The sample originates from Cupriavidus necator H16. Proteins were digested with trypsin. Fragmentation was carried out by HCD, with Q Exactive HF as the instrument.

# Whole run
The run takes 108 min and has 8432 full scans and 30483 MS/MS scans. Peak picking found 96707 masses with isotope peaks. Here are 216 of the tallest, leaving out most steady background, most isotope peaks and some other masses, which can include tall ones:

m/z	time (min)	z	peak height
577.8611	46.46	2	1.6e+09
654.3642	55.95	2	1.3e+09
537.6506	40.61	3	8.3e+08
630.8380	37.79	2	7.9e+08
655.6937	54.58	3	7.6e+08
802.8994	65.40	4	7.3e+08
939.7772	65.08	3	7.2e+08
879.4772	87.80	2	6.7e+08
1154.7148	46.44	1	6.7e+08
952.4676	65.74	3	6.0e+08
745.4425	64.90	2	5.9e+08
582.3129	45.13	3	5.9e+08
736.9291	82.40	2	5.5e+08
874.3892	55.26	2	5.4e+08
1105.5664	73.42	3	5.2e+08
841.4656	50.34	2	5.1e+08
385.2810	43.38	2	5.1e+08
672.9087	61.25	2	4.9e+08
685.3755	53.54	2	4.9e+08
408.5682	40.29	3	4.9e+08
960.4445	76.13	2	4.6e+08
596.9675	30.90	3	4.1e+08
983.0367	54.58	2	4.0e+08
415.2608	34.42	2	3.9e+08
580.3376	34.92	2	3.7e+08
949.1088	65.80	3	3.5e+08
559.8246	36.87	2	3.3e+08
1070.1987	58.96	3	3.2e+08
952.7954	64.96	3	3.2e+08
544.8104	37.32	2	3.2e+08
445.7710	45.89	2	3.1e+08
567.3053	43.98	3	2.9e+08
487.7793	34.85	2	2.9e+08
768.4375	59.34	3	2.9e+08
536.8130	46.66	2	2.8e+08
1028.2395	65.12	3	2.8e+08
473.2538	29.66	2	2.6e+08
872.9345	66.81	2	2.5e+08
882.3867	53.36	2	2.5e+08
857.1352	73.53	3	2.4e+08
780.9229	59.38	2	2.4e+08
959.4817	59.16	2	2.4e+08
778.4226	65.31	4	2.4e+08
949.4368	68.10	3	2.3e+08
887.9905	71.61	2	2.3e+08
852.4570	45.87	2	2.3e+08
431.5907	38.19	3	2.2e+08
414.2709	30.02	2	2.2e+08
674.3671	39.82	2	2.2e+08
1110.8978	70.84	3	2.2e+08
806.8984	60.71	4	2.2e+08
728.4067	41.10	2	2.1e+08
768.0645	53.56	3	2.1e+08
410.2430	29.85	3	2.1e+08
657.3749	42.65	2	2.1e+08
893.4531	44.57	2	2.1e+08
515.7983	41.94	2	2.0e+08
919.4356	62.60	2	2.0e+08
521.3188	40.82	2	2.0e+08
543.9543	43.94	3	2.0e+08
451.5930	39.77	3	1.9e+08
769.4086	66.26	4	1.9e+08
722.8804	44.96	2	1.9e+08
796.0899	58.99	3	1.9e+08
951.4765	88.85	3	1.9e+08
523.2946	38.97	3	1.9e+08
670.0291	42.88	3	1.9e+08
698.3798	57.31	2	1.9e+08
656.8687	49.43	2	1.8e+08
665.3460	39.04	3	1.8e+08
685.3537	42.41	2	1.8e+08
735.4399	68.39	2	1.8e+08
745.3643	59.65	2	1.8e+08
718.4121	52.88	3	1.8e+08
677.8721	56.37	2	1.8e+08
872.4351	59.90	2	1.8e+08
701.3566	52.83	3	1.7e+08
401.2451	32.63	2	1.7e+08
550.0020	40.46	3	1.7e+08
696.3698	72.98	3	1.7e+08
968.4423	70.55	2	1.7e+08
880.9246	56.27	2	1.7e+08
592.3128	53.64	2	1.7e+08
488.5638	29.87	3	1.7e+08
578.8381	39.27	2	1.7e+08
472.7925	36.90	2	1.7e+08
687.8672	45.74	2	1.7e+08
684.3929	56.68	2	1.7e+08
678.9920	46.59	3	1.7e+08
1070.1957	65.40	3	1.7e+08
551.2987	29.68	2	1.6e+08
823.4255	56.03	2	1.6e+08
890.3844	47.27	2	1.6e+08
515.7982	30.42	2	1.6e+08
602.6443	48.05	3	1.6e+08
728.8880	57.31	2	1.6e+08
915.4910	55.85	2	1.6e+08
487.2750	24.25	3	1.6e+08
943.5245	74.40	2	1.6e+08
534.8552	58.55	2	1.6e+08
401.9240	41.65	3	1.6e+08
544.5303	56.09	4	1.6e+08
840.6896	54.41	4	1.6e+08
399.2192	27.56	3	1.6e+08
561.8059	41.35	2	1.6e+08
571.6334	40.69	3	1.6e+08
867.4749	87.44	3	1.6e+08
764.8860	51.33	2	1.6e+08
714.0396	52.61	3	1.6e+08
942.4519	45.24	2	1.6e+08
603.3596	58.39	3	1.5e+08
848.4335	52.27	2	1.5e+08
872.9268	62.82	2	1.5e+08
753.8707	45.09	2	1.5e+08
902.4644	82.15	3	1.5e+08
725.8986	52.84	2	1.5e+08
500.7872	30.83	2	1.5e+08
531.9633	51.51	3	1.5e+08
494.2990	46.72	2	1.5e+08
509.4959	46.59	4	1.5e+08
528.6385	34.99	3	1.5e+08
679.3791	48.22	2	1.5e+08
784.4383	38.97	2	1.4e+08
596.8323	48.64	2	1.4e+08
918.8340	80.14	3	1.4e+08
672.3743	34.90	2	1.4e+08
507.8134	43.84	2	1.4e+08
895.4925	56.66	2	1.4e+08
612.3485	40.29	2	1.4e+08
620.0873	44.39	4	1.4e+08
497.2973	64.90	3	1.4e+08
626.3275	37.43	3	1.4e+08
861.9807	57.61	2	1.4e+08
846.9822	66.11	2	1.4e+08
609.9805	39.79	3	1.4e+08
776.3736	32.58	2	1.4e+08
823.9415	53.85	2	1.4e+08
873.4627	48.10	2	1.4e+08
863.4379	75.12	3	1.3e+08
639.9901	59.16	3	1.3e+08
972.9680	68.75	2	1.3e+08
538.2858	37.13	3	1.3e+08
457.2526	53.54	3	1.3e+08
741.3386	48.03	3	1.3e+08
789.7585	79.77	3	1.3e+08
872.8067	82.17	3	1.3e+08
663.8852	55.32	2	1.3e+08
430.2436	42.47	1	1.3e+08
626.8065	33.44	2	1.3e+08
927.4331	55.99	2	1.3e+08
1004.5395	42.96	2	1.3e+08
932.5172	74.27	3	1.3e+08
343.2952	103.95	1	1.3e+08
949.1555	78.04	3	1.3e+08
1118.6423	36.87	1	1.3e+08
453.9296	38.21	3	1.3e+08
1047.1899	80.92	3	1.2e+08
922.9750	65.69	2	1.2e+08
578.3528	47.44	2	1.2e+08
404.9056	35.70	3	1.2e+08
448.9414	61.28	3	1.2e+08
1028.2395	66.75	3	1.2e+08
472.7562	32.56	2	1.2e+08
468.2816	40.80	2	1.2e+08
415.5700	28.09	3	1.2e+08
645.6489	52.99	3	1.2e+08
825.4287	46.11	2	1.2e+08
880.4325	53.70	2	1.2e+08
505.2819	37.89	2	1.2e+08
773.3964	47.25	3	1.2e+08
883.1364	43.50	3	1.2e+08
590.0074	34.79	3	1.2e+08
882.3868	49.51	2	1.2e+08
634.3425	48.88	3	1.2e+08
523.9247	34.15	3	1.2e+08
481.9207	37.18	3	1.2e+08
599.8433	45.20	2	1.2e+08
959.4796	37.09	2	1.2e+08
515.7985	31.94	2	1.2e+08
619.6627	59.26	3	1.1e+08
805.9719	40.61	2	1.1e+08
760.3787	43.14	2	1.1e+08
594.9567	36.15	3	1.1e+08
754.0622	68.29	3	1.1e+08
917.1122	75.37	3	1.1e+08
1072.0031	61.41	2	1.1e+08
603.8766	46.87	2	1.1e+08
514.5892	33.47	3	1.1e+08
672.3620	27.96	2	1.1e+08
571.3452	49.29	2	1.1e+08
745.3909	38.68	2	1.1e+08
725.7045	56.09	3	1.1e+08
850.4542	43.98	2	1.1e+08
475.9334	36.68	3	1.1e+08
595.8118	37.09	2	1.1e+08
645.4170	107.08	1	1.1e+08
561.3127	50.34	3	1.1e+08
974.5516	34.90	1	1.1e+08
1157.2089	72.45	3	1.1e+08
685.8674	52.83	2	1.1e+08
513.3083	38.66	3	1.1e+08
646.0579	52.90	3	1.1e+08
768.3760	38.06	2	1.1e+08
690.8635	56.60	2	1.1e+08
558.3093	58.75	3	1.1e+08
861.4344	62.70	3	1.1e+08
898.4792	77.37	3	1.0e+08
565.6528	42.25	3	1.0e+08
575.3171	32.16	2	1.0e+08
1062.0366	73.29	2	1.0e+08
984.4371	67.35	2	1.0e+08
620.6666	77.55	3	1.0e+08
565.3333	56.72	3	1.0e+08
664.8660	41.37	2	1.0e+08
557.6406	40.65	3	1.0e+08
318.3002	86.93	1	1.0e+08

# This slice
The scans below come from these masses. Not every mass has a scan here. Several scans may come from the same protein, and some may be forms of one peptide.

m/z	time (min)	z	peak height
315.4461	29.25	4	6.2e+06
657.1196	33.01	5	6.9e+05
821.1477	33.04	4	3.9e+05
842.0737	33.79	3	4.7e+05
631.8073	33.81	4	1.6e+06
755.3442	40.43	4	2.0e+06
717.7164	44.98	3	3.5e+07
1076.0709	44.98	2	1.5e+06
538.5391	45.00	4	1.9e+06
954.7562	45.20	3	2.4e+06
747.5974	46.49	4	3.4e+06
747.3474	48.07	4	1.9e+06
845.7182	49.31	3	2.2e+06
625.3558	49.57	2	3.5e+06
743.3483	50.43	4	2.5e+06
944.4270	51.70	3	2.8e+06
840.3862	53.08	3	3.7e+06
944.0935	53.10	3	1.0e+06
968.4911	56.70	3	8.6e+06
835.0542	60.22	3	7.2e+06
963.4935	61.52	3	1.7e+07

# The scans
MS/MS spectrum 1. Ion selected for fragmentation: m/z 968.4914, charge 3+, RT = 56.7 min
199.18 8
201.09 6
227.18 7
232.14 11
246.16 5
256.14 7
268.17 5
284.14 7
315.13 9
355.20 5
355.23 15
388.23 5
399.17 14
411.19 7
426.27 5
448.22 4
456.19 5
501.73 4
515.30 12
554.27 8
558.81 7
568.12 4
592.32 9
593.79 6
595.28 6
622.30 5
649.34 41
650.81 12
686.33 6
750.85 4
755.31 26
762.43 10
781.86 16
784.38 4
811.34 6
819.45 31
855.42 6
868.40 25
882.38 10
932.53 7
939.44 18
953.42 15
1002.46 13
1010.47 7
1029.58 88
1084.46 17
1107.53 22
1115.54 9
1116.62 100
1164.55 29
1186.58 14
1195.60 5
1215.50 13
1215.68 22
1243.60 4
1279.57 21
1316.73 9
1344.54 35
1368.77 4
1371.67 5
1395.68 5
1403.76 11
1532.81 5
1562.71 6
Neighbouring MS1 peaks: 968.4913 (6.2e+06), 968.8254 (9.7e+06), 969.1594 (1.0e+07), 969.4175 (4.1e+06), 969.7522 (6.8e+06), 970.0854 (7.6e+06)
Assignments: [(246.16, "y2"), (388.23, "y4"), (592.32, "y6"), (649.34, "y7"), (762.43, "y8"), (819.45, "y9"), (932.53, "y10"), (1029.58, "y11"), (515.30, "y11^2+"), (1116.62, "y12"), (558.81, "y12^2+"), (1215.68, "y13"), (1316.73, "y14"), (1403.76, "y15"), (1532.81, "y16"), (1395.68, "y30^2+"), (227.18, "b2"), (355.23, "b3"), (426.27, "b4"), (784.38, "b8"), (855.42, "b9"), (1002.46, "b10"), (1115.54, "b11"), (1186.58, "b12"), (1243.60, "b13"), (1371.67, "b15"), (199.18, "a2"), (201.09, "int(AE)"), (268.17, "int(PLG)"), (315.13, "int(AGDA)"), (355.20, "int(SPLG)")]
Best candidate: LIQAGDADAM(ox)LAGGAESTVSPLGIGGFAAAR (firm)
Protein: 3-oxoacyl-[acyl-carrier-protein] synthase 2 (fabF, Q0K8M3)

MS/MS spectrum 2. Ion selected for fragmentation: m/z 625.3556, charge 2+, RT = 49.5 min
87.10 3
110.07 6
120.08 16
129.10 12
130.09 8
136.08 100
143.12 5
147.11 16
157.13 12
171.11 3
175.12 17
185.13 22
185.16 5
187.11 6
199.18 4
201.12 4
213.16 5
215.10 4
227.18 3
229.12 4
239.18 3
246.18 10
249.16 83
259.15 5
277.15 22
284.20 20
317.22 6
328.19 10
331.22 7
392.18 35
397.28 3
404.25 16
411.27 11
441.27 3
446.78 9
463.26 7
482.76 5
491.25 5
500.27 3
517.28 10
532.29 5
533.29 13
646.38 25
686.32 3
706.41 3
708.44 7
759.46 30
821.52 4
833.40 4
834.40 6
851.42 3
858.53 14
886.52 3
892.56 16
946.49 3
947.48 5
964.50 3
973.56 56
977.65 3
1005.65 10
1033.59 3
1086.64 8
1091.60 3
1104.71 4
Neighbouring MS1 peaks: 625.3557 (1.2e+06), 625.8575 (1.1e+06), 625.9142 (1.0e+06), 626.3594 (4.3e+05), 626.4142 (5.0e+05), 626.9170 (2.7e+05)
Assignments: [(147.11, "y1"), (317.22, "y3"), (404.25, "y4"), (533.29, "y5"), (646.38, "y6"), (759.46, "y7"), (858.53, "y8"), (973.56, "y9"), (1086.64, "y10"), (277.15, "b2"), (392.18, "b3"), (491.25, "b4"), (129.10, "y1-H2O"), (130.09, "y1-NH3"), (259.15, "b2-H2O"), (249.16, "a2"), (463.26, "a4"), (143.12, "int(GI-CO)"), (171.11, "int(GI)"), (185.16, "int(VI-CO)"), (187.11, "int(DV-CO)"), (199.18, "int(II-CO)"), (201.12, "int(LD-CO)"), (213.16, "int(VI)"), (215.10, "int(DV)"), (227.18, "int(II)"), (229.12, "int(LD)"), (328.19, "int(LDV)"), (441.27, "int(LDVI)"), (136.08, "imm Y")]
Best candidate: YLDVIIESGIK (firm)
Protein: Dioxygenase related to 2-nitropropane dioxygenase (H16_B0757, Q0K370)

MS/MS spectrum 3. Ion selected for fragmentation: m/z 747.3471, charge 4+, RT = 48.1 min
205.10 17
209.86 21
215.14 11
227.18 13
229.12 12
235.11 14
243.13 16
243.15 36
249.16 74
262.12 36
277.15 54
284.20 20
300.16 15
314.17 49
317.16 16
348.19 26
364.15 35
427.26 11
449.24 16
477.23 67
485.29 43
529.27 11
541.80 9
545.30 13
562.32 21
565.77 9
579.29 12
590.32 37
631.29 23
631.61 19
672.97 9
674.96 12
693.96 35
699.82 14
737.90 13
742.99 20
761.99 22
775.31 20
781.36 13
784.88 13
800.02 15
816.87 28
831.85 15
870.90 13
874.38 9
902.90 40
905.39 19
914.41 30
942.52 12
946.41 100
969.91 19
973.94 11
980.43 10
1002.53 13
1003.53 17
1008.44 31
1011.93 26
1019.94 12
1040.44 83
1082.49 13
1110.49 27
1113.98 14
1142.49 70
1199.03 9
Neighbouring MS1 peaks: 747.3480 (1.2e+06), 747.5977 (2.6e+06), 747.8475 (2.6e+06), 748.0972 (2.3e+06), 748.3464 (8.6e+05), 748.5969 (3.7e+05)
Assignments: [(485.29, "y4"), (243.15, "y4^2+"), (565.77, "y10^2+"), (631.29, "y11^2+"), (699.82, "y12^2+"), (781.36, "y13^2+"), (816.87, "y14^2+"), (874.38, "y15^2+"), (902.90, "y16^2+"), (946.41, "y17^2+"), (1011.93, "y18^2+"), (674.96, "y18^3+"), (1040.44, "y19^2+"), (693.96, "y19^3+"), (1113.98, "y20^2+"), (742.99, "y20^3+"), (1142.49, "y21^2+"), (761.99, "y21^3+"), (1199.03, "y22^2+"), (277.15, "b2"), (348.19, "b3"), (477.23, "b4"), (590.32, "b5"), (784.88, "y14-CH4SO^2+"), (870.90, "y16-CH4SO^2+"), (914.41, "y17-CH4SO^2+"), (1008.44, "y19-CH4SO^2+"), (1110.49, "y21-CH4SO^2+"), (249.16, "a2"), (449.24, "a4"), (562.32, "a5"), (205.10, "int(GF)"), (215.14, "int(EL-CO)"), (227.18, "int(LI)"), (235.11, "int(YA)"), (243.13, "int(EL)"), (262.12, "int(GFG)"), (284.20, "int(LIG)"), (314.17, "int(AEL)"), (364.15, "int(YAE)"), (427.26, "int(AELI)")]
Best candidate: IYAELIGFGMSGDAYHMTAPNM(ox)DGPRR (fair); IYAELIGFGMSGDAYHM(ox)TAPNMDGPRR (speculative)
Protein: 3-oxoacyl-[acyl-carrier-protein] synthase 2 (fabF, Q0K8M3)

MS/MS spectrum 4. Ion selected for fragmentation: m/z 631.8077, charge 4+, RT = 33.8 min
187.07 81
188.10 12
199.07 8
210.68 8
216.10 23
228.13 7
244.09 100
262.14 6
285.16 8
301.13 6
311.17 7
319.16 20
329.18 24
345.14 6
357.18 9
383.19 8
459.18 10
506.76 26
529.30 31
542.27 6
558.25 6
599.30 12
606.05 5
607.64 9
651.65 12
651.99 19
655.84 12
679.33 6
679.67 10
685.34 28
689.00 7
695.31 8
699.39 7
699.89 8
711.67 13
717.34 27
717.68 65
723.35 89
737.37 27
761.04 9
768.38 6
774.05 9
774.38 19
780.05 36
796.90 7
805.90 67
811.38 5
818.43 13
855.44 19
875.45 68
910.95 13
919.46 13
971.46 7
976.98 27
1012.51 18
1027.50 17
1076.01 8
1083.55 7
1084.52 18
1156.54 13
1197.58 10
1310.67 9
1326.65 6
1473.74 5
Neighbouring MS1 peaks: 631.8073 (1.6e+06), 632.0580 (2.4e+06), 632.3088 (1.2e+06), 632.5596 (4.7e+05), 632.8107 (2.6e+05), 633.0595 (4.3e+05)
Assignments: [(262.14, "y2"), (319.16, "y3"), (529.30, "y5"), (818.43, "y8"), (875.45, "y9"), (1012.51, "y10"), (506.76, "y10^2+"), (1083.55, "y11"), (542.27, "y11^2+"), (1197.58, "y12"), (599.30, "y12^2+"), (1310.67, "y13"), (655.84, "y13^2+"), (1473.74, "y14"), (737.37, "y14^2+"), (805.90, "y15^2+"), (855.44, "y16^2+"), (919.46, "y17^2+"), (976.98, "y18^2+"), (651.65, "y18^3+"), (1027.50, "y19^2+"), (685.34, "y19^3+"), (1084.52, "y20^2+"), (723.35, "y20^3+"), (761.04, "y21^3+"), (780.05, "y22^3+"), (187.07, "b2"), (244.09, "b3"), (357.18, "b4"), (796.90, "y15-H2O^2+"), (910.95, "y17-NH3^2+"), (1076.01, "y20-NH3^2+"), (216.10, "a3"), (329.18, "a4"), (228.13, "int(IN)"), (285.16, "int(GIN)"), (301.13, "int(HY)"), (345.14, "int(TDQ)"), (383.19, "int(PLGD)"), (459.18, "int(NTDQ)"), (651.99, "y18^3+ M+1")]
Best candidate: DAGINTDQVHYLNAHGTSTPLGDK (firm)
Protein: 3-oxoacyl-[acyl-carrier-protein] synthase 2 (fabF, Q0K8M3)

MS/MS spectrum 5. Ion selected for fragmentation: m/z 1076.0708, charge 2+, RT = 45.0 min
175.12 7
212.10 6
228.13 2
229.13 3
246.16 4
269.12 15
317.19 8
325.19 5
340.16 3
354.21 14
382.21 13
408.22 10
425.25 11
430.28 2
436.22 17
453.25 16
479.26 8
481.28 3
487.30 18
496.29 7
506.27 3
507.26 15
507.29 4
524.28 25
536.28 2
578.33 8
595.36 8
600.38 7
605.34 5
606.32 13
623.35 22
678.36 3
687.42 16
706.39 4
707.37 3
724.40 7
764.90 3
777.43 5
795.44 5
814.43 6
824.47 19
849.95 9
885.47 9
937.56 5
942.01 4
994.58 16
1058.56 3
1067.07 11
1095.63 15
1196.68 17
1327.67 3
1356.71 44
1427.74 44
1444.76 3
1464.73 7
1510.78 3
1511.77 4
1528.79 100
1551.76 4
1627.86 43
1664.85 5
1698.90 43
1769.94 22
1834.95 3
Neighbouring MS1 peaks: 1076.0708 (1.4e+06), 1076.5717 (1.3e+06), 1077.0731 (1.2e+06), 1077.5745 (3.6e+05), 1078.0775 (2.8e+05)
Assignments: [(175.12, "y1"), (246.16, "y2"), (317.19, "y3"), (430.28, "y4"), (487.30, "y5"), (600.38, "y6"), (687.42, "y7"), (824.47, "y8"), (937.56, "y9"), (994.58, "y10"), (1095.63, "y11"), (1196.68, "y12"), (1356.71, "y13"), (1427.74, "y14"), (1528.79, "y15"), (764.90, "y15^2+"), (1627.86, "y16"), (814.43, "y16^2+"), (1698.90, "y17"), (849.95, "y17^2+"), (1769.94, "y18"), (885.47, "y18^2+"), (942.01, "y19^2+"), (269.12, "b3"), (382.21, "b4"), (453.25, "b5"), (524.28, "b6"), (623.35, "b7"), (724.40, "b8"), (795.44, "b9"), (1327.67, "b14"), (1464.73, "b15"), (1551.76, "b16"), (1664.85, "b17"), (1834.95, "b19"), (229.13, "y2-NH3"), (1510.78, "y15-H2O"), (1511.77, "y15-NH3"), (436.22, "b5-NH3"), (506.27, "b6-H2O"), (507.26, "b6-NH3"), (605.34, "b7-H2O"), (606.32, "b7-NH3"), (706.39, "b8-H2O"), (707.37, "b8-NH3"), (777.43, "b9-H2O"), (354.21, "a4"), (425.25, "a5"), (496.29, "a6"), (595.36, "a7"), (1067.07, "precursor-H2O^2+"), (212.10, "int(PN)"), (228.13, "int(NL)"), (325.19, "int(PNL)")]
Best candidate: GPNLAAVTAC(cam)TTGLHSIGLAAR (firm)
Protein: 3-oxoacyl-[acyl-carrier-protein] synthase 2 (fabF, Q0K8M3)

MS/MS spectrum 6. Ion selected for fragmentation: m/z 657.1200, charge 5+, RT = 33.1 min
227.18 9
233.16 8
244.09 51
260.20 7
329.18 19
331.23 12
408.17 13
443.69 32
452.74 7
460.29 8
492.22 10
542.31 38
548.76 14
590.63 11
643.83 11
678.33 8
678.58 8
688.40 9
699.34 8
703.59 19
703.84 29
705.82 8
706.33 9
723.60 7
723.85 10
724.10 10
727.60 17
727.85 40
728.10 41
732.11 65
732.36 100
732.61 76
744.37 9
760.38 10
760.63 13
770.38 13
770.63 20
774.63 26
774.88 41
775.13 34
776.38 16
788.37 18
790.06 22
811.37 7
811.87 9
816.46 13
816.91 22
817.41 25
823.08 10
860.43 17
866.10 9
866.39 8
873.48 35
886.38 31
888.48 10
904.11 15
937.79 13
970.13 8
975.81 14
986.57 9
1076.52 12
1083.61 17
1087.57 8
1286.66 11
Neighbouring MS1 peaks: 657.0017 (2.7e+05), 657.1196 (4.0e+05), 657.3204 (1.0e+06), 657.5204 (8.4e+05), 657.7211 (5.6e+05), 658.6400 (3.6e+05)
Relative to scan 4, the neutral mass is about 757.36 Da heavier. Recurring here: that scan's b3. Shifted by that mass, divided by the ion's charge: that scan's y3 to 1076.52 (y10 here), y5 to 1286.66 (y12 here), y18^3+ to 904.11 (y25^3+ here), y19^3+ to 937.79 (y26^3+ here), y20^3+ to 975.81 (y27^3+ here).
Assignments: [(260.20, "y2"), (331.23, "y3"), (776.38, "y7"), (452.74, "y8^2+"), (1076.52, "y10"), (1286.66, "y12"), (643.83, "y12^2+"), (816.91, "y16^2+"), (590.63, "y17^3+"), (744.37, "y21^3+"), (790.06, "y22^3+"), (823.08, "y23^3+"), (904.11, "y25^3+"), (937.79, "y26^3+"), (975.81, "y27^3+"), (244.09, "b3"), (817.41, "y16^2+ M+1")]
Best candidate: DAGINTDQVHYLNAHGTSTPLGDKNESDAIK (firm)
Protein: 3-oxoacyl-[acyl-carrier-protein] synthase 2 (fabF, Q0K8M3)

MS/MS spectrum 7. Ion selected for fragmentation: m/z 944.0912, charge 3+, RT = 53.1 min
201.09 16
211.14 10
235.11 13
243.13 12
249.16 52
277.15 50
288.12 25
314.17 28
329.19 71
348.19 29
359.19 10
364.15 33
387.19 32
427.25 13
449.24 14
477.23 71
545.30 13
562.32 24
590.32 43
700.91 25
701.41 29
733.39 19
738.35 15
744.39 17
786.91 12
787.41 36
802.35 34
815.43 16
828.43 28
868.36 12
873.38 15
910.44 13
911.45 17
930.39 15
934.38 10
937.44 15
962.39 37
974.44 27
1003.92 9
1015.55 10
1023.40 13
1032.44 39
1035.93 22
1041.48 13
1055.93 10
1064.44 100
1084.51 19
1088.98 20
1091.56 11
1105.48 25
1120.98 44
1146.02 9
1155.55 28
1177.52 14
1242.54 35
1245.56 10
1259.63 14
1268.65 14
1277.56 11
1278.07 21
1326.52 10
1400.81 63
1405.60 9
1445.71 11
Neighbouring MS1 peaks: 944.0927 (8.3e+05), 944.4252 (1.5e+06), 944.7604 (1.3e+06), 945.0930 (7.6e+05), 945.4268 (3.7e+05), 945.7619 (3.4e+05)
Assignments: [(329.19, "y3"), (802.35, "y7"), (974.44, "y9"), (1105.48, "y10"), (1242.54, "y11"), (1405.60, "y12"), (868.36, "y16^2+"), (962.39, "y18^2+"), (1035.93, "y19^2+"), (1064.44, "y20^2+"), (1120.98, "y21^2+"), (1177.52, "y22^2+"), (1277.56, "y24^2+"), (277.15, "b2"), (348.19, "b3"), (477.23, "b4"), (590.32, "b5"), (738.35, "y7-CH4SO"), (910.44, "y9-CH4SO"), (1041.48, "y10-CH4SO"), (930.39, "y18-CH4SO^2+"), (1003.92, "y19-CH4SO^2+"), (1032.44, "y20-CH4SO^2+"), (1055.93, "y20-NH3^2+"), (1088.98, "y21-CH4SO^2+"), (1245.56, "y24-CH4SO^2+"), (249.16, "a2"), (449.24, "a4"), (562.32, "a5"), (201.09, "int(AE)"), (235.11, "int(YA)"), (243.13, "int(EL)"), (314.17, "int(AEL)"), (364.15, "int(YAE)"), (427.25, "int(AELI)"), (1278.07, "y24^2+ M+1")]
Best candidate: IYAELIGFGMSGDAYHMTAPNM(ox)DGPR (firm)
Protein: 3-oxoacyl-[acyl-carrier-protein] synthase 2 (fabF, Q0K8M3)
Probably mixed in: VTLM(ox)SAIAFGM(ox)PVQFDK, charge 2, m/z 943.97; its peaks: y6 733.39, y8 937.44, y9 1084.51, y10 1155.55

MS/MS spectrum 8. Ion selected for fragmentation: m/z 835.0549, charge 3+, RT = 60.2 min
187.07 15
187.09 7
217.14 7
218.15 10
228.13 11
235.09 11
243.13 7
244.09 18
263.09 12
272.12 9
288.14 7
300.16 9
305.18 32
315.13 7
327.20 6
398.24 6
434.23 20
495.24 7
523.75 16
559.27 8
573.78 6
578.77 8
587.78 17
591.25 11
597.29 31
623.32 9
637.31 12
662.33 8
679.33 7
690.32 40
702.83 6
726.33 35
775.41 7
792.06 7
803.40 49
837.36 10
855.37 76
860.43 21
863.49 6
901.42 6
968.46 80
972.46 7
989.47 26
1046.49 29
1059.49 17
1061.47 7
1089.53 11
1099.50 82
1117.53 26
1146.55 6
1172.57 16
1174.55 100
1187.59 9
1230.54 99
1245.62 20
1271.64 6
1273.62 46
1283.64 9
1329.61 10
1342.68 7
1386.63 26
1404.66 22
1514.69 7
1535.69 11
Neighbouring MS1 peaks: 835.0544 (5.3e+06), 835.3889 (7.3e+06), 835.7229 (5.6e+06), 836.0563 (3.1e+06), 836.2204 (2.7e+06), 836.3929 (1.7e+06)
Assignments: [(218.15, "y2"), (305.18, "y3"), (434.23, "y4"), (597.29, "y5"), (726.33, "y6"), (855.37, "y7"), (968.46, "y8"), (1099.50, "y9"), (1230.54, "y10"), (1329.61, "y11"), (1386.63, "y12"), (1514.69, "y14"), (591.25, "b5"), (690.32, "b6"), (803.40, "b7"), (860.43, "b8"), (989.47, "b9"), (495.24, "b9^2+"), (1046.49, "b10"), (523.75, "b10^2+"), (1117.53, "b11"), (559.27, "b11^2+"), (1174.55, "b12"), (587.78, "b12^2+"), (1273.62, "b13"), (637.31, "b13^2+"), (1404.66, "b14"), (702.83, "b14^2+"), (1535.69, "b15"), (837.36, "y7-H2O"), (578.77, "b12-H2O^2+"), (662.33, "a6"), (775.41, "a7"), (1089.53, "a11"), (1146.55, "a12"), (1245.62, "a13"), (187.07, "int(GE)"), (228.13, "int(AGV)"), (235.09, "int(MM-CO)"), (243.13, "int(LE)"), (244.09, "int(GEG)"), (263.09, "int(MM)"), (288.14, "int(GVM)"), (300.16, "int(LGE)"), (315.13, "int(GEGA)")]
Best candidate: DRDGFVLGEGAGVMMLEEYESAK (firm)
Protein: 3-oxoacyl-[acyl-carrier-protein] synthase 2 (fabF, Q0K8M3)

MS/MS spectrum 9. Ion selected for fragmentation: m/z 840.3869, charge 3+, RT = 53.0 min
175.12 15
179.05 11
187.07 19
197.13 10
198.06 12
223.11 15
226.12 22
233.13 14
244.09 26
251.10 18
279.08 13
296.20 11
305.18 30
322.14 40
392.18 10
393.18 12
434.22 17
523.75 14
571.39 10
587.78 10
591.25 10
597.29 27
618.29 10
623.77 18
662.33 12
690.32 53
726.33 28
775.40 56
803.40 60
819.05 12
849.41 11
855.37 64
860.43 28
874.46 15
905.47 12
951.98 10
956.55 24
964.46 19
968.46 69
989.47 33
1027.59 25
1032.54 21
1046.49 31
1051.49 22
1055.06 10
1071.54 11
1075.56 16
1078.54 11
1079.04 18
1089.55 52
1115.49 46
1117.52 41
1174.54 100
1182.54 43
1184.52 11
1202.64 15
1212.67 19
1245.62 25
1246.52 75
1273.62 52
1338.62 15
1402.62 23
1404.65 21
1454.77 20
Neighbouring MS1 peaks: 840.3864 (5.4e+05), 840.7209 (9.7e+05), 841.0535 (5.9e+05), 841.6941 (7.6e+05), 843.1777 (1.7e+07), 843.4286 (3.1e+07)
Relative to scan 8, the neutral mass is about 16.00 Da heavier. Shared peaks include that scan's b13, b14, y3, y4, y5, y6, y7 and y8. Moved by the same mass: scan 8's y9 to 1115.49, y10 to 1246.52, y12 to 1402.62.
Assignments: [(305.18, "y3"), (434.22, "y4"), (597.29, "y5"), (726.33, "y6"), (855.37, "y7"), (968.46, "y8"), (1115.49, "y9"), (1246.52, "y10"), (623.77, "y10^2+"), (1402.62, "y12"), (591.25, "b5"), (690.32, "b6"), (803.40, "b7"), (860.43, "b8"), (989.47, "b9"), (1046.49, "b10"), (523.75, "b10^2+"), (1117.52, "b11"), (1174.54, "b12"), (587.78, "b12^2+"), (1273.62, "b13"), (1404.65, "b14"), (1051.49, "y9-CH4SO"), (1182.54, "y10-CH4SO"), (1338.62, "y12-CH4SO"), (662.33, "a6"), (1245.62, "a13"), (819.05, "precursor-CH4SO^3+"), (187.07, "int(GE)"), (244.09, "int(GEG)"), (279.08, "int(MM(ox))")]
Best candidate: DRDGFVLGEGAGVMM(ox)LEEYESAK (firm)
Protein: 3-oxoacyl-[acyl-carrier-protein] synthase 2 (fabF, Q0K8M3)

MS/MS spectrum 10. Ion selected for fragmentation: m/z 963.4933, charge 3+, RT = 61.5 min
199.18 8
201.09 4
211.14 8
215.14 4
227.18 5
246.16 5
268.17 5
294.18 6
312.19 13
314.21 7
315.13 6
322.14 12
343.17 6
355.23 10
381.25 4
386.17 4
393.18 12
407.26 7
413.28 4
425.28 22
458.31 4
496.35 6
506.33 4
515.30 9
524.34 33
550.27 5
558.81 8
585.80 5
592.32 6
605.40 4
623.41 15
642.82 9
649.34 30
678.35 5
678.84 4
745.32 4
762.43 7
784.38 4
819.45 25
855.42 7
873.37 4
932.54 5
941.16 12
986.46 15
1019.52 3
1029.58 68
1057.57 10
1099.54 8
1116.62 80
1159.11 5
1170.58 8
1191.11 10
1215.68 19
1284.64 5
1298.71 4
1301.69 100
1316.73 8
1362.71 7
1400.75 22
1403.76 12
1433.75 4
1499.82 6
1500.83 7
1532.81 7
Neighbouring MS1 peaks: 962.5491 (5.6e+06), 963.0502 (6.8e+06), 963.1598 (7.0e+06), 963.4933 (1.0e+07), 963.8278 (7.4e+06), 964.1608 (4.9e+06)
Assignments: [(246.16, "y2"), (592.32, "y6"), (649.34, "y7"), (762.43, "y8"), (819.45, "y9"), (932.54, "y10"), (1029.58, "y11"), (515.30, "y11^2+"), (1116.62, "y12"), (558.81, "y12^2+"), (1215.68, "y13"), (1316.73, "y14"), (1403.76, "y15"), (1532.81, "y16"), (227.18, "b2"), (355.23, "b3"), (784.38, "b8"), (855.42, "b9"), (986.46, "b10"), (1099.54, "b11"), (1170.58, "b12"), (1298.71, "y14-H2O"), (199.18, "a2"), (201.09, "int(AE)"), (211.14, "int(PL)"), (268.17, "int(PLG)"), (315.13, "int(AGDA)"), (381.25, "int(PLGI)")]
Best candidate: LIQAGDADAMLAGGAESTVSPLGIGGFAAAR isolated at M+1 (firm)
Protein: 3-oxoacyl-[acyl-carrier-protein] synthase 2 (fabF, Q0K8M3)

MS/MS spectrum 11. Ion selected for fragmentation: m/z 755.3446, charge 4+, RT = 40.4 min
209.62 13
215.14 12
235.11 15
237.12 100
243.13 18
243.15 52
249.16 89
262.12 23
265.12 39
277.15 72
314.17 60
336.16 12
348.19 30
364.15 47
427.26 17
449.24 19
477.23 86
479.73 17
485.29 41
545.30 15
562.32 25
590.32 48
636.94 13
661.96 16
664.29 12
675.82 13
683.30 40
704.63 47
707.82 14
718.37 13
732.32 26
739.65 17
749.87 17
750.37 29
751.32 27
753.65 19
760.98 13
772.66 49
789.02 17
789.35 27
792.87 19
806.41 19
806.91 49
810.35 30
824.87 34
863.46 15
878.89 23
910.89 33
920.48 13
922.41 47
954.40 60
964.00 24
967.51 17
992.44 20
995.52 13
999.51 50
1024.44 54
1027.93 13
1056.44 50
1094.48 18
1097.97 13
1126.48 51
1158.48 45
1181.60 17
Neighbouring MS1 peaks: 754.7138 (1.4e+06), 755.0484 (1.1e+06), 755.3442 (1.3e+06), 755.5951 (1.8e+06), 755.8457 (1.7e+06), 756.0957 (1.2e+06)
Against scan 7, the neutral mass is about 188.10 Da heavier. Shared peaks include scan 7's b2, b3, b4 and b5. Moved by the same mass, divided by the ion's charge: scan 7's y18^2+ to 1056.44 (y19^2+ here), y20^2+ to 1158.48 (y21^2+ here).
Assignments: [(485.29, "y4"), (243.15, "y4^2+"), (707.82, "y12^2+"), (789.35, "y13^2+"), (824.87, "y14^2+"), (910.89, "y16^2+"), (954.40, "y17^2+"), (1027.93, "y18^2+"), (1056.44, "y19^2+"), (704.63, "y19^3+"), (753.65, "y20^3+"), (1158.48, "y21^2+"), (772.66, "y21^3+"), (810.35, "y22^3+"), (277.15, "b2"), (348.19, "b3"), (477.23, "b4"), (590.32, "b5"), (1024.44, "y19-CH4SO^2+"), (1126.48, "y21-CH4SO^2+"), (249.16, "a2"), (449.24, "a4"), (562.32, "a5"), (215.14, "int(EL-CO)"), (235.11, "int(YA)"), (243.13, "int(EL)"), (262.12, "int(GFG)"), (314.17, "int(AEL)"), (364.15, "int(YAE)"), (427.26, "int(AELI)")]
Best candidate: IYAELIGFGM(ox)SGDAYHM(diox)TAPNMDGPRR (tentative); IYAELIGFGM(ox)SGDAYHMTAPNM(diox)DGPRR (speculative)
Protein: 3-oxoacyl-[acyl-carrier-protein] synthase 2 (fabF, Q0K8M3)

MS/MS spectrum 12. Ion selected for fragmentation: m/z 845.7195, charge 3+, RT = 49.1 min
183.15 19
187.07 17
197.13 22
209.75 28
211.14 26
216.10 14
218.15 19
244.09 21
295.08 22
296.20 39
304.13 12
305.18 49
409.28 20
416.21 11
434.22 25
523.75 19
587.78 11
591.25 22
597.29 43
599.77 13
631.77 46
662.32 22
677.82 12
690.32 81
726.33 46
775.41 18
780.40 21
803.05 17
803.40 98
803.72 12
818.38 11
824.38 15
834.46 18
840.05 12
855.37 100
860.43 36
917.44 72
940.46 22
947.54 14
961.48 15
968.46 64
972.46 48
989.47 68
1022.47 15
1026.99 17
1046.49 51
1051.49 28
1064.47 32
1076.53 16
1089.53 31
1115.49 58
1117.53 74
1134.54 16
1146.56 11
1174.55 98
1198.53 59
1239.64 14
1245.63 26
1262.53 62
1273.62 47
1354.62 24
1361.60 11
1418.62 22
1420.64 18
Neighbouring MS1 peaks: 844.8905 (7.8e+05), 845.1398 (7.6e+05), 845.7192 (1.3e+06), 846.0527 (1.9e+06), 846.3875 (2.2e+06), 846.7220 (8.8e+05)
Against scan 9, this peptide measures about 16.00 Da heavier. Recurring here: scan 9's b13, y3, y4, y5, y6, y7, y8 and y9. Shifted by that mass, divided by the ion's charge: scan 9's b14 to 1420.64, y10 to 1262.53, y10^2+ to 631.77, y12 to 1418.62.
Assignments: [(218.15, "y2"), (305.18, "y3"), (434.22, "y4"), (597.29, "y5"), (726.33, "y6"), (855.37, "y7"), (968.46, "y8"), (1115.49, "y9"), (1262.53, "y10"), (631.77, "y10^2+"), (1361.60, "y11"), (1418.62, "y12"), (591.25, "b5"), (690.32, "b6"), (803.40, "b7"), (860.43, "b8"), (989.47, "b9"), (1046.49, "b10"), (523.75, "b10^2+"), (1117.53, "b11"), (1174.55, "b12"), (587.78, "b12^2+"), (1273.62, "b13"), (1420.64, "b14"), (416.21, "y4-H2O"), (1051.49, "y9-CH4SO"), (1198.53, "y10-CH4SO"), (599.77, "y10-CH4SO^2+"), (1354.62, "y12-CH4SO"), (662.32, "a6"), (775.41, "a7"), (961.48, "a9"), (1089.53, "a11"), (1146.56, "a12"), (824.38, "precursor-CH4SO^3+"), (840.05, "precursor-NH3^3+"), (187.07, "int(GE)"), (244.09, "int(GEG)"), (295.08, "int(M(ox)M(ox))"), (304.13, "int(GVM(ox))")]
Best candidate: DRDGFVLGEGAGVM(ox)M(ox)LEEYESAK (firm)
Protein: 3-oxoacyl-[acyl-carrier-protein] synthase 2 (fabF, Q0K8M3)

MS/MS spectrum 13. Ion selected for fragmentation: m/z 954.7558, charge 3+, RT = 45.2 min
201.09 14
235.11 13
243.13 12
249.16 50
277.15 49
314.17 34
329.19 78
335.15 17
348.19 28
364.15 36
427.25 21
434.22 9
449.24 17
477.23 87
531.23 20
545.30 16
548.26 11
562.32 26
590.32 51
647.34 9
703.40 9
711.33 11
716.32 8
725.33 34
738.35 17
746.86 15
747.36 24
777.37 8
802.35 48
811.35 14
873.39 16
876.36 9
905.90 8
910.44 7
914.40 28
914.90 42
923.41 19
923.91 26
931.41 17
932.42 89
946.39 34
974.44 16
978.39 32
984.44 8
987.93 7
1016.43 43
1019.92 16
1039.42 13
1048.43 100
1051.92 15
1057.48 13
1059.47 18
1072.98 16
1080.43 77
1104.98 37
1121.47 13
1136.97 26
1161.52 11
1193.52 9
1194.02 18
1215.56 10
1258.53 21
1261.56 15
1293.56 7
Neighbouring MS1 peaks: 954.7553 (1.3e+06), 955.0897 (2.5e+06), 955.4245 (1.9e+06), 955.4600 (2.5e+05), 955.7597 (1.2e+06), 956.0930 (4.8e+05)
Assignments: [(329.19, "y3"), (1121.47, "y10"), (1258.53, "y11"), (876.36, "y16^2+"), (978.39, "y18^2+"), (1051.92, "y19^2+"), (1080.43, "y20^2+"), (1136.97, "y21^2+"), (1193.52, "y22^2+"), (1293.56, "y24^2+"), (277.15, "b2"), (348.19, "b3"), (477.23, "b4"), (590.32, "b5"), (703.40, "b6"), (946.39, "y18-CH4SO^2+"), (1019.92, "y19-CH4SO^2+"), (1048.43, "y20-CH4SO^2+"), (1104.98, "y21-CH4SO^2+"), (1161.52, "y22-CH4SO^2+"), (1261.56, "y24-CH4SO^2+"), (249.16, "a2"), (449.24, "a4"), (562.32, "a5"), (314.17, "int(AEL)"), (364.15, "int(YAE)"), (427.25, "int(AELI)"), (1194.02, "y22^2+ M+1")]
Best candidate: IYAELIGFGM(ox)SGDAYHM(diox)TAPNMDGPR (speculative); IYAELIGFGM(ox)SGDAYHMTAPNM(diox)DGPR (speculative)
Protein: 3-oxoacyl-[acyl-carrier-protein] synthase 2 (fabF, Q0K8M3), if the peptide is right

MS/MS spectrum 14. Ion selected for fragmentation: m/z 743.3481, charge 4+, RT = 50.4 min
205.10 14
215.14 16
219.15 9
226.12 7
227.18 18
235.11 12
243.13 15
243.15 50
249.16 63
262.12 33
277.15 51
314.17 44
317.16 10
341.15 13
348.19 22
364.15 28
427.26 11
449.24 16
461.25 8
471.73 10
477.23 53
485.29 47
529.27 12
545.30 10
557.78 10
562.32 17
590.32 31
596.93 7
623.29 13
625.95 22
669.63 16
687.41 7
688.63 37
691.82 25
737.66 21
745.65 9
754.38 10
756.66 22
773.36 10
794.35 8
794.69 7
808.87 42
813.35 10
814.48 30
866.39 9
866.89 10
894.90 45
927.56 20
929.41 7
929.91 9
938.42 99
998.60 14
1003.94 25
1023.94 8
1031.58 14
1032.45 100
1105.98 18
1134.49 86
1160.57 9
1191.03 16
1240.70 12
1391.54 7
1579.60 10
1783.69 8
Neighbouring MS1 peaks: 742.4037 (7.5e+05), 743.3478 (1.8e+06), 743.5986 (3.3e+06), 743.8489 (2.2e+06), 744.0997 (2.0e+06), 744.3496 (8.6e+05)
Relative to scan 7, the neutral mass is about 140.11 Da heavier. Recurring here: that scan's b2, b3, b4 and b5. Shifted by that mass, divided by the ion's charge: that scan's y16^2+ to 938.42 (y17^2+ here), y18^2+ to 1032.45 (y19^2+ here), y19^2+ to 1105.98 (y20^2+ here), y20^2+ to 1134.49 (y21^2+ here), y21^2+ to 1191.03 (y22^2+ here).
Assignments: [(485.29, "y4"), (243.15, "y4^2+"), (471.73, "y8^2+"), (557.78, "y10^2+"), (623.29, "y11^2+"), (691.82, "y12^2+"), (773.36, "y13^2+"), (808.87, "y14^2+"), (866.39, "y15^2+"), (894.90, "y16^2+"), (596.93, "y16^3+"), (938.42, "y17^2+"), (625.95, "y17^3+"), (1003.94, "y18^2+"), (669.63, "y18^3+"), (1032.45, "y19^2+"), (688.63, "y19^3+"), (1105.98, "y20^2+"), (737.66, "y20^3+"), (1134.49, "y21^2+"), (756.66, "y21^3+"), (1191.03, "y22^2+"), (794.35, "y22^3+"), (277.15, "b2"), (348.19, "b3"), (477.23, "b4"), (590.32, "b5"), (929.41, "y17-H2O^2+"), (929.91, "y17-NH3^2+"), (1023.94, "y19-NH3^2+"), (249.16, "a2"), (449.24, "a4"), (562.32, "a5"), (205.10, "int(GF)"), (215.14, "int(EL-CO)"), (227.18, "int(LI)"), (235.11, "int(YA)"), (243.13, "int(EL)"), (262.12, "int(GFG)"), (314.17, "int(AEL)"), (364.15, "int(YAE)"), (427.26, "int(AELI)"), (866.89, "y15^2+ M+1")]
Best candidate: IYAELIGFGMSGDAYHMTAPNMDGPRR (firm)
Protein: 3-oxoacyl-[acyl-carrier-protein] synthase 2 (fabF, Q0K8M3)

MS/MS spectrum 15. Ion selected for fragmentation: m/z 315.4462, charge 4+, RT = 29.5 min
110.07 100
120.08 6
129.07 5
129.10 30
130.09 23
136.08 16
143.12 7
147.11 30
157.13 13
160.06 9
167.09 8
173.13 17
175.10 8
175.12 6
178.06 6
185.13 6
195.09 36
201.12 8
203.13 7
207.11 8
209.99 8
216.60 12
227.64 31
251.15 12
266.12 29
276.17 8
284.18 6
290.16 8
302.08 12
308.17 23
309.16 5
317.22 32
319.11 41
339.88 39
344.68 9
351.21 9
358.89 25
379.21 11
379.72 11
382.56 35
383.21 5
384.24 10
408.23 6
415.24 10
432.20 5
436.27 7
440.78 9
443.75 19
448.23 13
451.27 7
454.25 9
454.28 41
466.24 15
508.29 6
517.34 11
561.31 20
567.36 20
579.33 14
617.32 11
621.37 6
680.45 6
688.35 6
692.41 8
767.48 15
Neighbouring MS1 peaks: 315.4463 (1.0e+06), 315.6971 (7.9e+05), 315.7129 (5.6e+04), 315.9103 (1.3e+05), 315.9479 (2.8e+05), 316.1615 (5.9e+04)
Assignments: [(147.11, "y1"), (317.22, "y3"), (454.28, "y4"), (227.64, "y4^2+"), (567.36, "y5"), (284.18, "y5^2+"), (680.45, "y6"), (767.48, "y7"), (384.24, "y7^2+"), (440.78, "y8^2+"), (339.88, "y9^3+"), (358.89, "y10^3+"), (382.56, "y11^3+"), (185.13, "b2"), (379.21, "b4"), (579.33, "b6"), (692.41, "b7"), (129.10, "y1-H2O"), (130.09, "y1-NH3"), (436.27, "y4-H2O"), (561.31, "b6-H2O"), (157.13, "a2"), (351.21, "a4"), (129.07, "int(AG)"), (167.09, "int(GH-CO)"), (173.13, "int(LS-CO)"), (195.09, "int(GH)"), (201.12, "int(LS)"), (251.15, "int(HL)"), (266.12, "int(AGH)"), (308.17, "int(GHL)"), (451.27, "int(HLSI)"), (110.07, "imm H")]
Best candidate: IAGHLSIIHGIK (tentative); IAGHLSIIHGLK (tentative)
Protein: 3-oxoacyl-[acyl-carrier-protein] synthase 2 (fabF, Q0K8M3)

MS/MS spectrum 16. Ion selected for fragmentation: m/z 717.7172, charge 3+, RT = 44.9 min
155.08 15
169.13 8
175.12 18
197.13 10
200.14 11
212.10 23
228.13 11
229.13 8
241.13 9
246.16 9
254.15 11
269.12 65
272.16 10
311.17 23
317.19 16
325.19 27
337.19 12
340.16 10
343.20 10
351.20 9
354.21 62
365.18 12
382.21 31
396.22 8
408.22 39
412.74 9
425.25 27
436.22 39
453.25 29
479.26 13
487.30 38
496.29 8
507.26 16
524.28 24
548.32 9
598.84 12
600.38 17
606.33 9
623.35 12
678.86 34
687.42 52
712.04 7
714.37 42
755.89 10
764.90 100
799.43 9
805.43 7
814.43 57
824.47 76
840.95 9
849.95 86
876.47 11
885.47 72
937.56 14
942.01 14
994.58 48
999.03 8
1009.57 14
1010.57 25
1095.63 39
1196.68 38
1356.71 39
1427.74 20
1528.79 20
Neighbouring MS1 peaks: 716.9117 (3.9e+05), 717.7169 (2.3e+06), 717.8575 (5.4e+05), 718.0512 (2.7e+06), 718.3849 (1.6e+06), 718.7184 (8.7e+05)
The same neutral mass as scan 5, at another charge and at about the same time. The peaks in common include that scan's y13, y14, y15, y15^2+, y16^2+, y17^2+, y18^2+ and y19^2+.
Assignments: [(175.12, "y1"), (246.16, "y2"), (317.19, "y3"), (487.30, "y5"), (600.38, "y6"), (687.42, "y7"), (824.47, "y8"), (412.74, "y8^2+"), (937.56, "y9"), (994.58, "y10"), (1095.63, "y11"), (548.32, "y11^2+"), (1196.68, "y12"), (598.84, "y12^2+"), (1356.71, "y13"), (678.86, "y13^2+"), (1427.74, "y14"), (714.37, "y14^2+"), (1528.79, "y15"), (764.90, "y15^2+"), (814.43, "y16^2+"), (849.95, "y17^2+"), (885.47, "y18^2+"), (942.01, "y19^2+"), (999.03, "y20^2+"), (155.08, "b2"), (269.12, "b3"), (382.21, "b4"), (453.25, "b5"), (524.28, "b6"), (623.35, "b7"), (229.13, "y2-NH3"), (755.89, "y15-H2O^2+"), (805.43, "y16-H2O^2+"), (840.95, "y17-H2O^2+"), (876.47, "y18-H2O^2+"), (365.18, "b4-NH3"), (436.22, "b5-NH3"), (507.26, "b6-NH3"), (606.33, "b7-NH3"), (241.13, "a3"), (354.21, "a4"), (425.25, "a5"), (496.29, "a6"), (712.04, "precursor-NH3^3+"), (200.14, "int(NL-CO)"), (212.10, "int(PN)"), (228.13, "int(NL)"), (254.15, "int(AVT-H2O)"), (272.16, "int(AVT)"), (325.19, "int(PNL)"), (343.20, "int(AAVT)"), (396.22, "int(PNLA)")]
Best candidate: GPNLAAVTAC(cam)TTGLHSIGLAAR (firm)
Protein: 3-oxoacyl-[acyl-carrier-protein] synthase 2 (fabF, Q0K8M3)

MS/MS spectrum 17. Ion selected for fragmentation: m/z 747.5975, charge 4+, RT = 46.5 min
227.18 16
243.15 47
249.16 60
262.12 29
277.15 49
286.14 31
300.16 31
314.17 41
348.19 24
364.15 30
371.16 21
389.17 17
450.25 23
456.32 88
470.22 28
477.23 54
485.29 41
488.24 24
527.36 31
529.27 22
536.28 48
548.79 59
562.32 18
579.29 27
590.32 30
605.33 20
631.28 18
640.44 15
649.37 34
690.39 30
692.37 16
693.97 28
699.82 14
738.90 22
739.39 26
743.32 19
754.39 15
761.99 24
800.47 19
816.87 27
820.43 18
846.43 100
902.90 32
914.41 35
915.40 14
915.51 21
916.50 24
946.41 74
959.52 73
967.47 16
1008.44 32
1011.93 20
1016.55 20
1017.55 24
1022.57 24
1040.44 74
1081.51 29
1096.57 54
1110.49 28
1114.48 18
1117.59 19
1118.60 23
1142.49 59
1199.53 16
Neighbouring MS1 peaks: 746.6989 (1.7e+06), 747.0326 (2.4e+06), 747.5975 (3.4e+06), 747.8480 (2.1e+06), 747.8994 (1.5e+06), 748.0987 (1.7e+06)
Assignments: [(485.29, "y4"), (243.15, "y4^2+"), (699.82, "y12^2+"), (816.87, "y14^2+"), (902.90, "y16^2+"), (946.41, "y17^2+"), (1011.93, "y18^2+"), (1040.44, "y19^2+"), (693.97, "y19^3+"), (1142.49, "y21^2+"), (761.99, "y21^3+"), (277.15, "b2"), (348.19, "b3"), (477.23, "b4"), (590.32, "b5"), (914.41, "y17-CH4SO^2+"), (1008.44, "y19-CH4SO^2+"), (1110.49, "y21-CH4SO^2+"), (249.16, "a2"), (562.32, "a5"), (262.12, "int(GFG)"), (314.17, "int(AEL)"), (364.15, "int(YAE)")]
Best candidate: IYAELIGFGMSGDAYHM(ox)TAPNMDGPRR isolated at M+1 (tentative); IYAELIGFGMSGDAYHMTAPNM(ox)DGPRR isolated at M+1 (speculative)
Protein: 3-oxoacyl-[acyl-carrier-protein] synthase 2 (fabF, Q0K8M3)

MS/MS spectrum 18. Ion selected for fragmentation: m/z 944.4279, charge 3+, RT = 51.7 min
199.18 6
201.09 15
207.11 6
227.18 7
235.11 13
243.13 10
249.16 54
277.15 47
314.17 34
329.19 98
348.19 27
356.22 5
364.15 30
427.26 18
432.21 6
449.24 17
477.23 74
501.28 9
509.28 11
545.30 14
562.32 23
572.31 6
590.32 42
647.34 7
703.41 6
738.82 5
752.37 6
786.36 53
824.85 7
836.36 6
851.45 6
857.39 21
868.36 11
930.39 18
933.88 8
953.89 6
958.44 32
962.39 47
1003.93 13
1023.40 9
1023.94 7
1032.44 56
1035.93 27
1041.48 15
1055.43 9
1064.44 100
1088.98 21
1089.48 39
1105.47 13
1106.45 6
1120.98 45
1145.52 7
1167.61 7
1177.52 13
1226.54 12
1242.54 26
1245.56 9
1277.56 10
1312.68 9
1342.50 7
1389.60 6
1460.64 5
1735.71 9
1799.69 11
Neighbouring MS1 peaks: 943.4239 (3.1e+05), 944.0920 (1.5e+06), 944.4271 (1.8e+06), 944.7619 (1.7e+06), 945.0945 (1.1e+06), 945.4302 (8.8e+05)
Assignments: [(329.19, "y3"), (786.36, "y7"), (857.39, "y8"), (958.44, "y9"), (1105.47, "y10"), (1242.54, "y11"), (738.82, "y13^2+"), (824.85, "y15^2+"), (1735.71, "y16"), (868.36, "y16^2+"), (933.88, "y17^2+"), (962.39, "y18^2+"), (1035.93, "y19^2+"), (1064.44, "y20^2+"), (1120.98, "y21^2+"), (1177.52, "y22^2+"), (1277.56, "y24^2+"), (277.15, "b2"), (348.19, "b3"), (477.23, "b4"), (590.32, "b5"), (703.41, "b6"), (1041.48, "y10-CH4SO"), (836.36, "y16-CH4SO^2+"), (930.39, "y18-CH4SO^2+"), (953.89, "y18-NH3^2+"), (1003.93, "y19-CH4SO^2+"), (1032.44, "y20-CH4SO^2+"), (1055.43, "y20-H2O^2+"), (1088.98, "y21-CH4SO^2+"), (1145.52, "y22-CH4SO^2+"), (1245.56, "y24-CH4SO^2+"), (572.31, "b5-H2O"), (249.16, "a2"), (449.24, "a4"), (562.32, "a5"), (199.18, "int(LI-CO)"), (201.09, "int(AE)"), (207.11, "int(YA-CO)"), (227.18, "int(LI)"), (235.11, "int(YA)"), (243.13, "int(EL)"), (314.17, "int(AEL)"), (356.22, "int(ELI)"), (364.15, "int(YAE)"), (427.26, "int(AELI)"), (1089.48, "y21-CH4SO^2+ M+1")]
Best candidate: IYAELIGFGMSGDAYHM(ox)TAPNMDGPR isolated at M+1 (good)
Protein: 3-oxoacyl-[acyl-carrier-protein] synthase 2 (fabF, Q0K8M3)

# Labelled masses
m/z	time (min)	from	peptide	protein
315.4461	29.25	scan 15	IAGHLSIIHGIK (I or L uncertain)	fabF
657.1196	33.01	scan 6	DAGINTDQVHYLNAHGTSTPLGDKNESDAIK	fabF
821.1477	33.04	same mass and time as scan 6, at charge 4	DAGINTDQVHYLNAHGTSTPLGDKNESDAIK	fabF
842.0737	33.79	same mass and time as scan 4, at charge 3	DAGINTDQVHYLNAHGTSTPLGDK	fabF
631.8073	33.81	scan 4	DAGINTDQVHYLNAHGTSTPLGDK	fabF
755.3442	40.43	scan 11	IYAELIGFGM(ox)SGDAYHM(diox)TAPNMDGPRR (site uncertain)	fabF
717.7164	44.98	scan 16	GPNLAAVTAC(cam)TTGLHSIGLAAR	fabF
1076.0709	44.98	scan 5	GPNLAAVTAC(cam)TTGLHSIGLAAR	fabF
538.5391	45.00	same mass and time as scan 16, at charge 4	GPNLAAVTAC(cam)TTGLHSIGLAAR	fabF
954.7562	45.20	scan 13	IYAELIGFGM(ox)SGDAYHM(diox)TAPNMDGPR (only a guess)	fabF, if the peptide is right
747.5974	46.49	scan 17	IYAELIGFGMSGDAYHM(ox)TAPNMDGPRR isolated at M+1 (site uncertain)	fabF
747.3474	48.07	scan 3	IYAELIGFGMSGDAYHMTAPNM(ox)DGPRR (site uncertain)	fabF
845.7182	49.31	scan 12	DRDGFVLGEGAGVM(ox)M(ox)LEEYESAK	fabF
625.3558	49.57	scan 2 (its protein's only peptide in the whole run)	YLDVIIESGIK	Dioxygenase related to 2-nitropropane dioxygenase (Q0K370) (rests on one peptide)
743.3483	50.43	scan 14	IYAELIGFGMSGDAYHMTAPNMDGPRR	fabF
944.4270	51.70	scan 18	IYAELIGFGMSGDAYHM(ox)TAPNMDGPR isolated at M+1	fabF
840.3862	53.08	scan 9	DRDGFVLGEGAGVMM(ox)LEEYESAK	fabF
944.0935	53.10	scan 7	IYAELIGFGMSGDAYHMTAPNM(ox)DGPR	fabF
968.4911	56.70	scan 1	LIQAGDADAM(ox)LAGGAESTVSPLGIGGFAAAR	fabF
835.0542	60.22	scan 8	DRDGFVLGEGAGVMMLEEYESAK	fabF
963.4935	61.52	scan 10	LIQAGDADAMLAGGAESTVSPLGIGGFAAAR isolated at M+1	fabF

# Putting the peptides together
- Scans 1, 3, 4, 5, 6, 7, 8, 9, 10, 11, 12, 14, 15, 16, 17 and 18: 8 peptides of 3-oxoacyl-[acyl-carrier-protein] synthase 2 (fabF, Q0K8M3). These scans cover residues 143-207, 226-248, 254-280 and 288-318 of its 410 residues. Scan 13 may belong here too.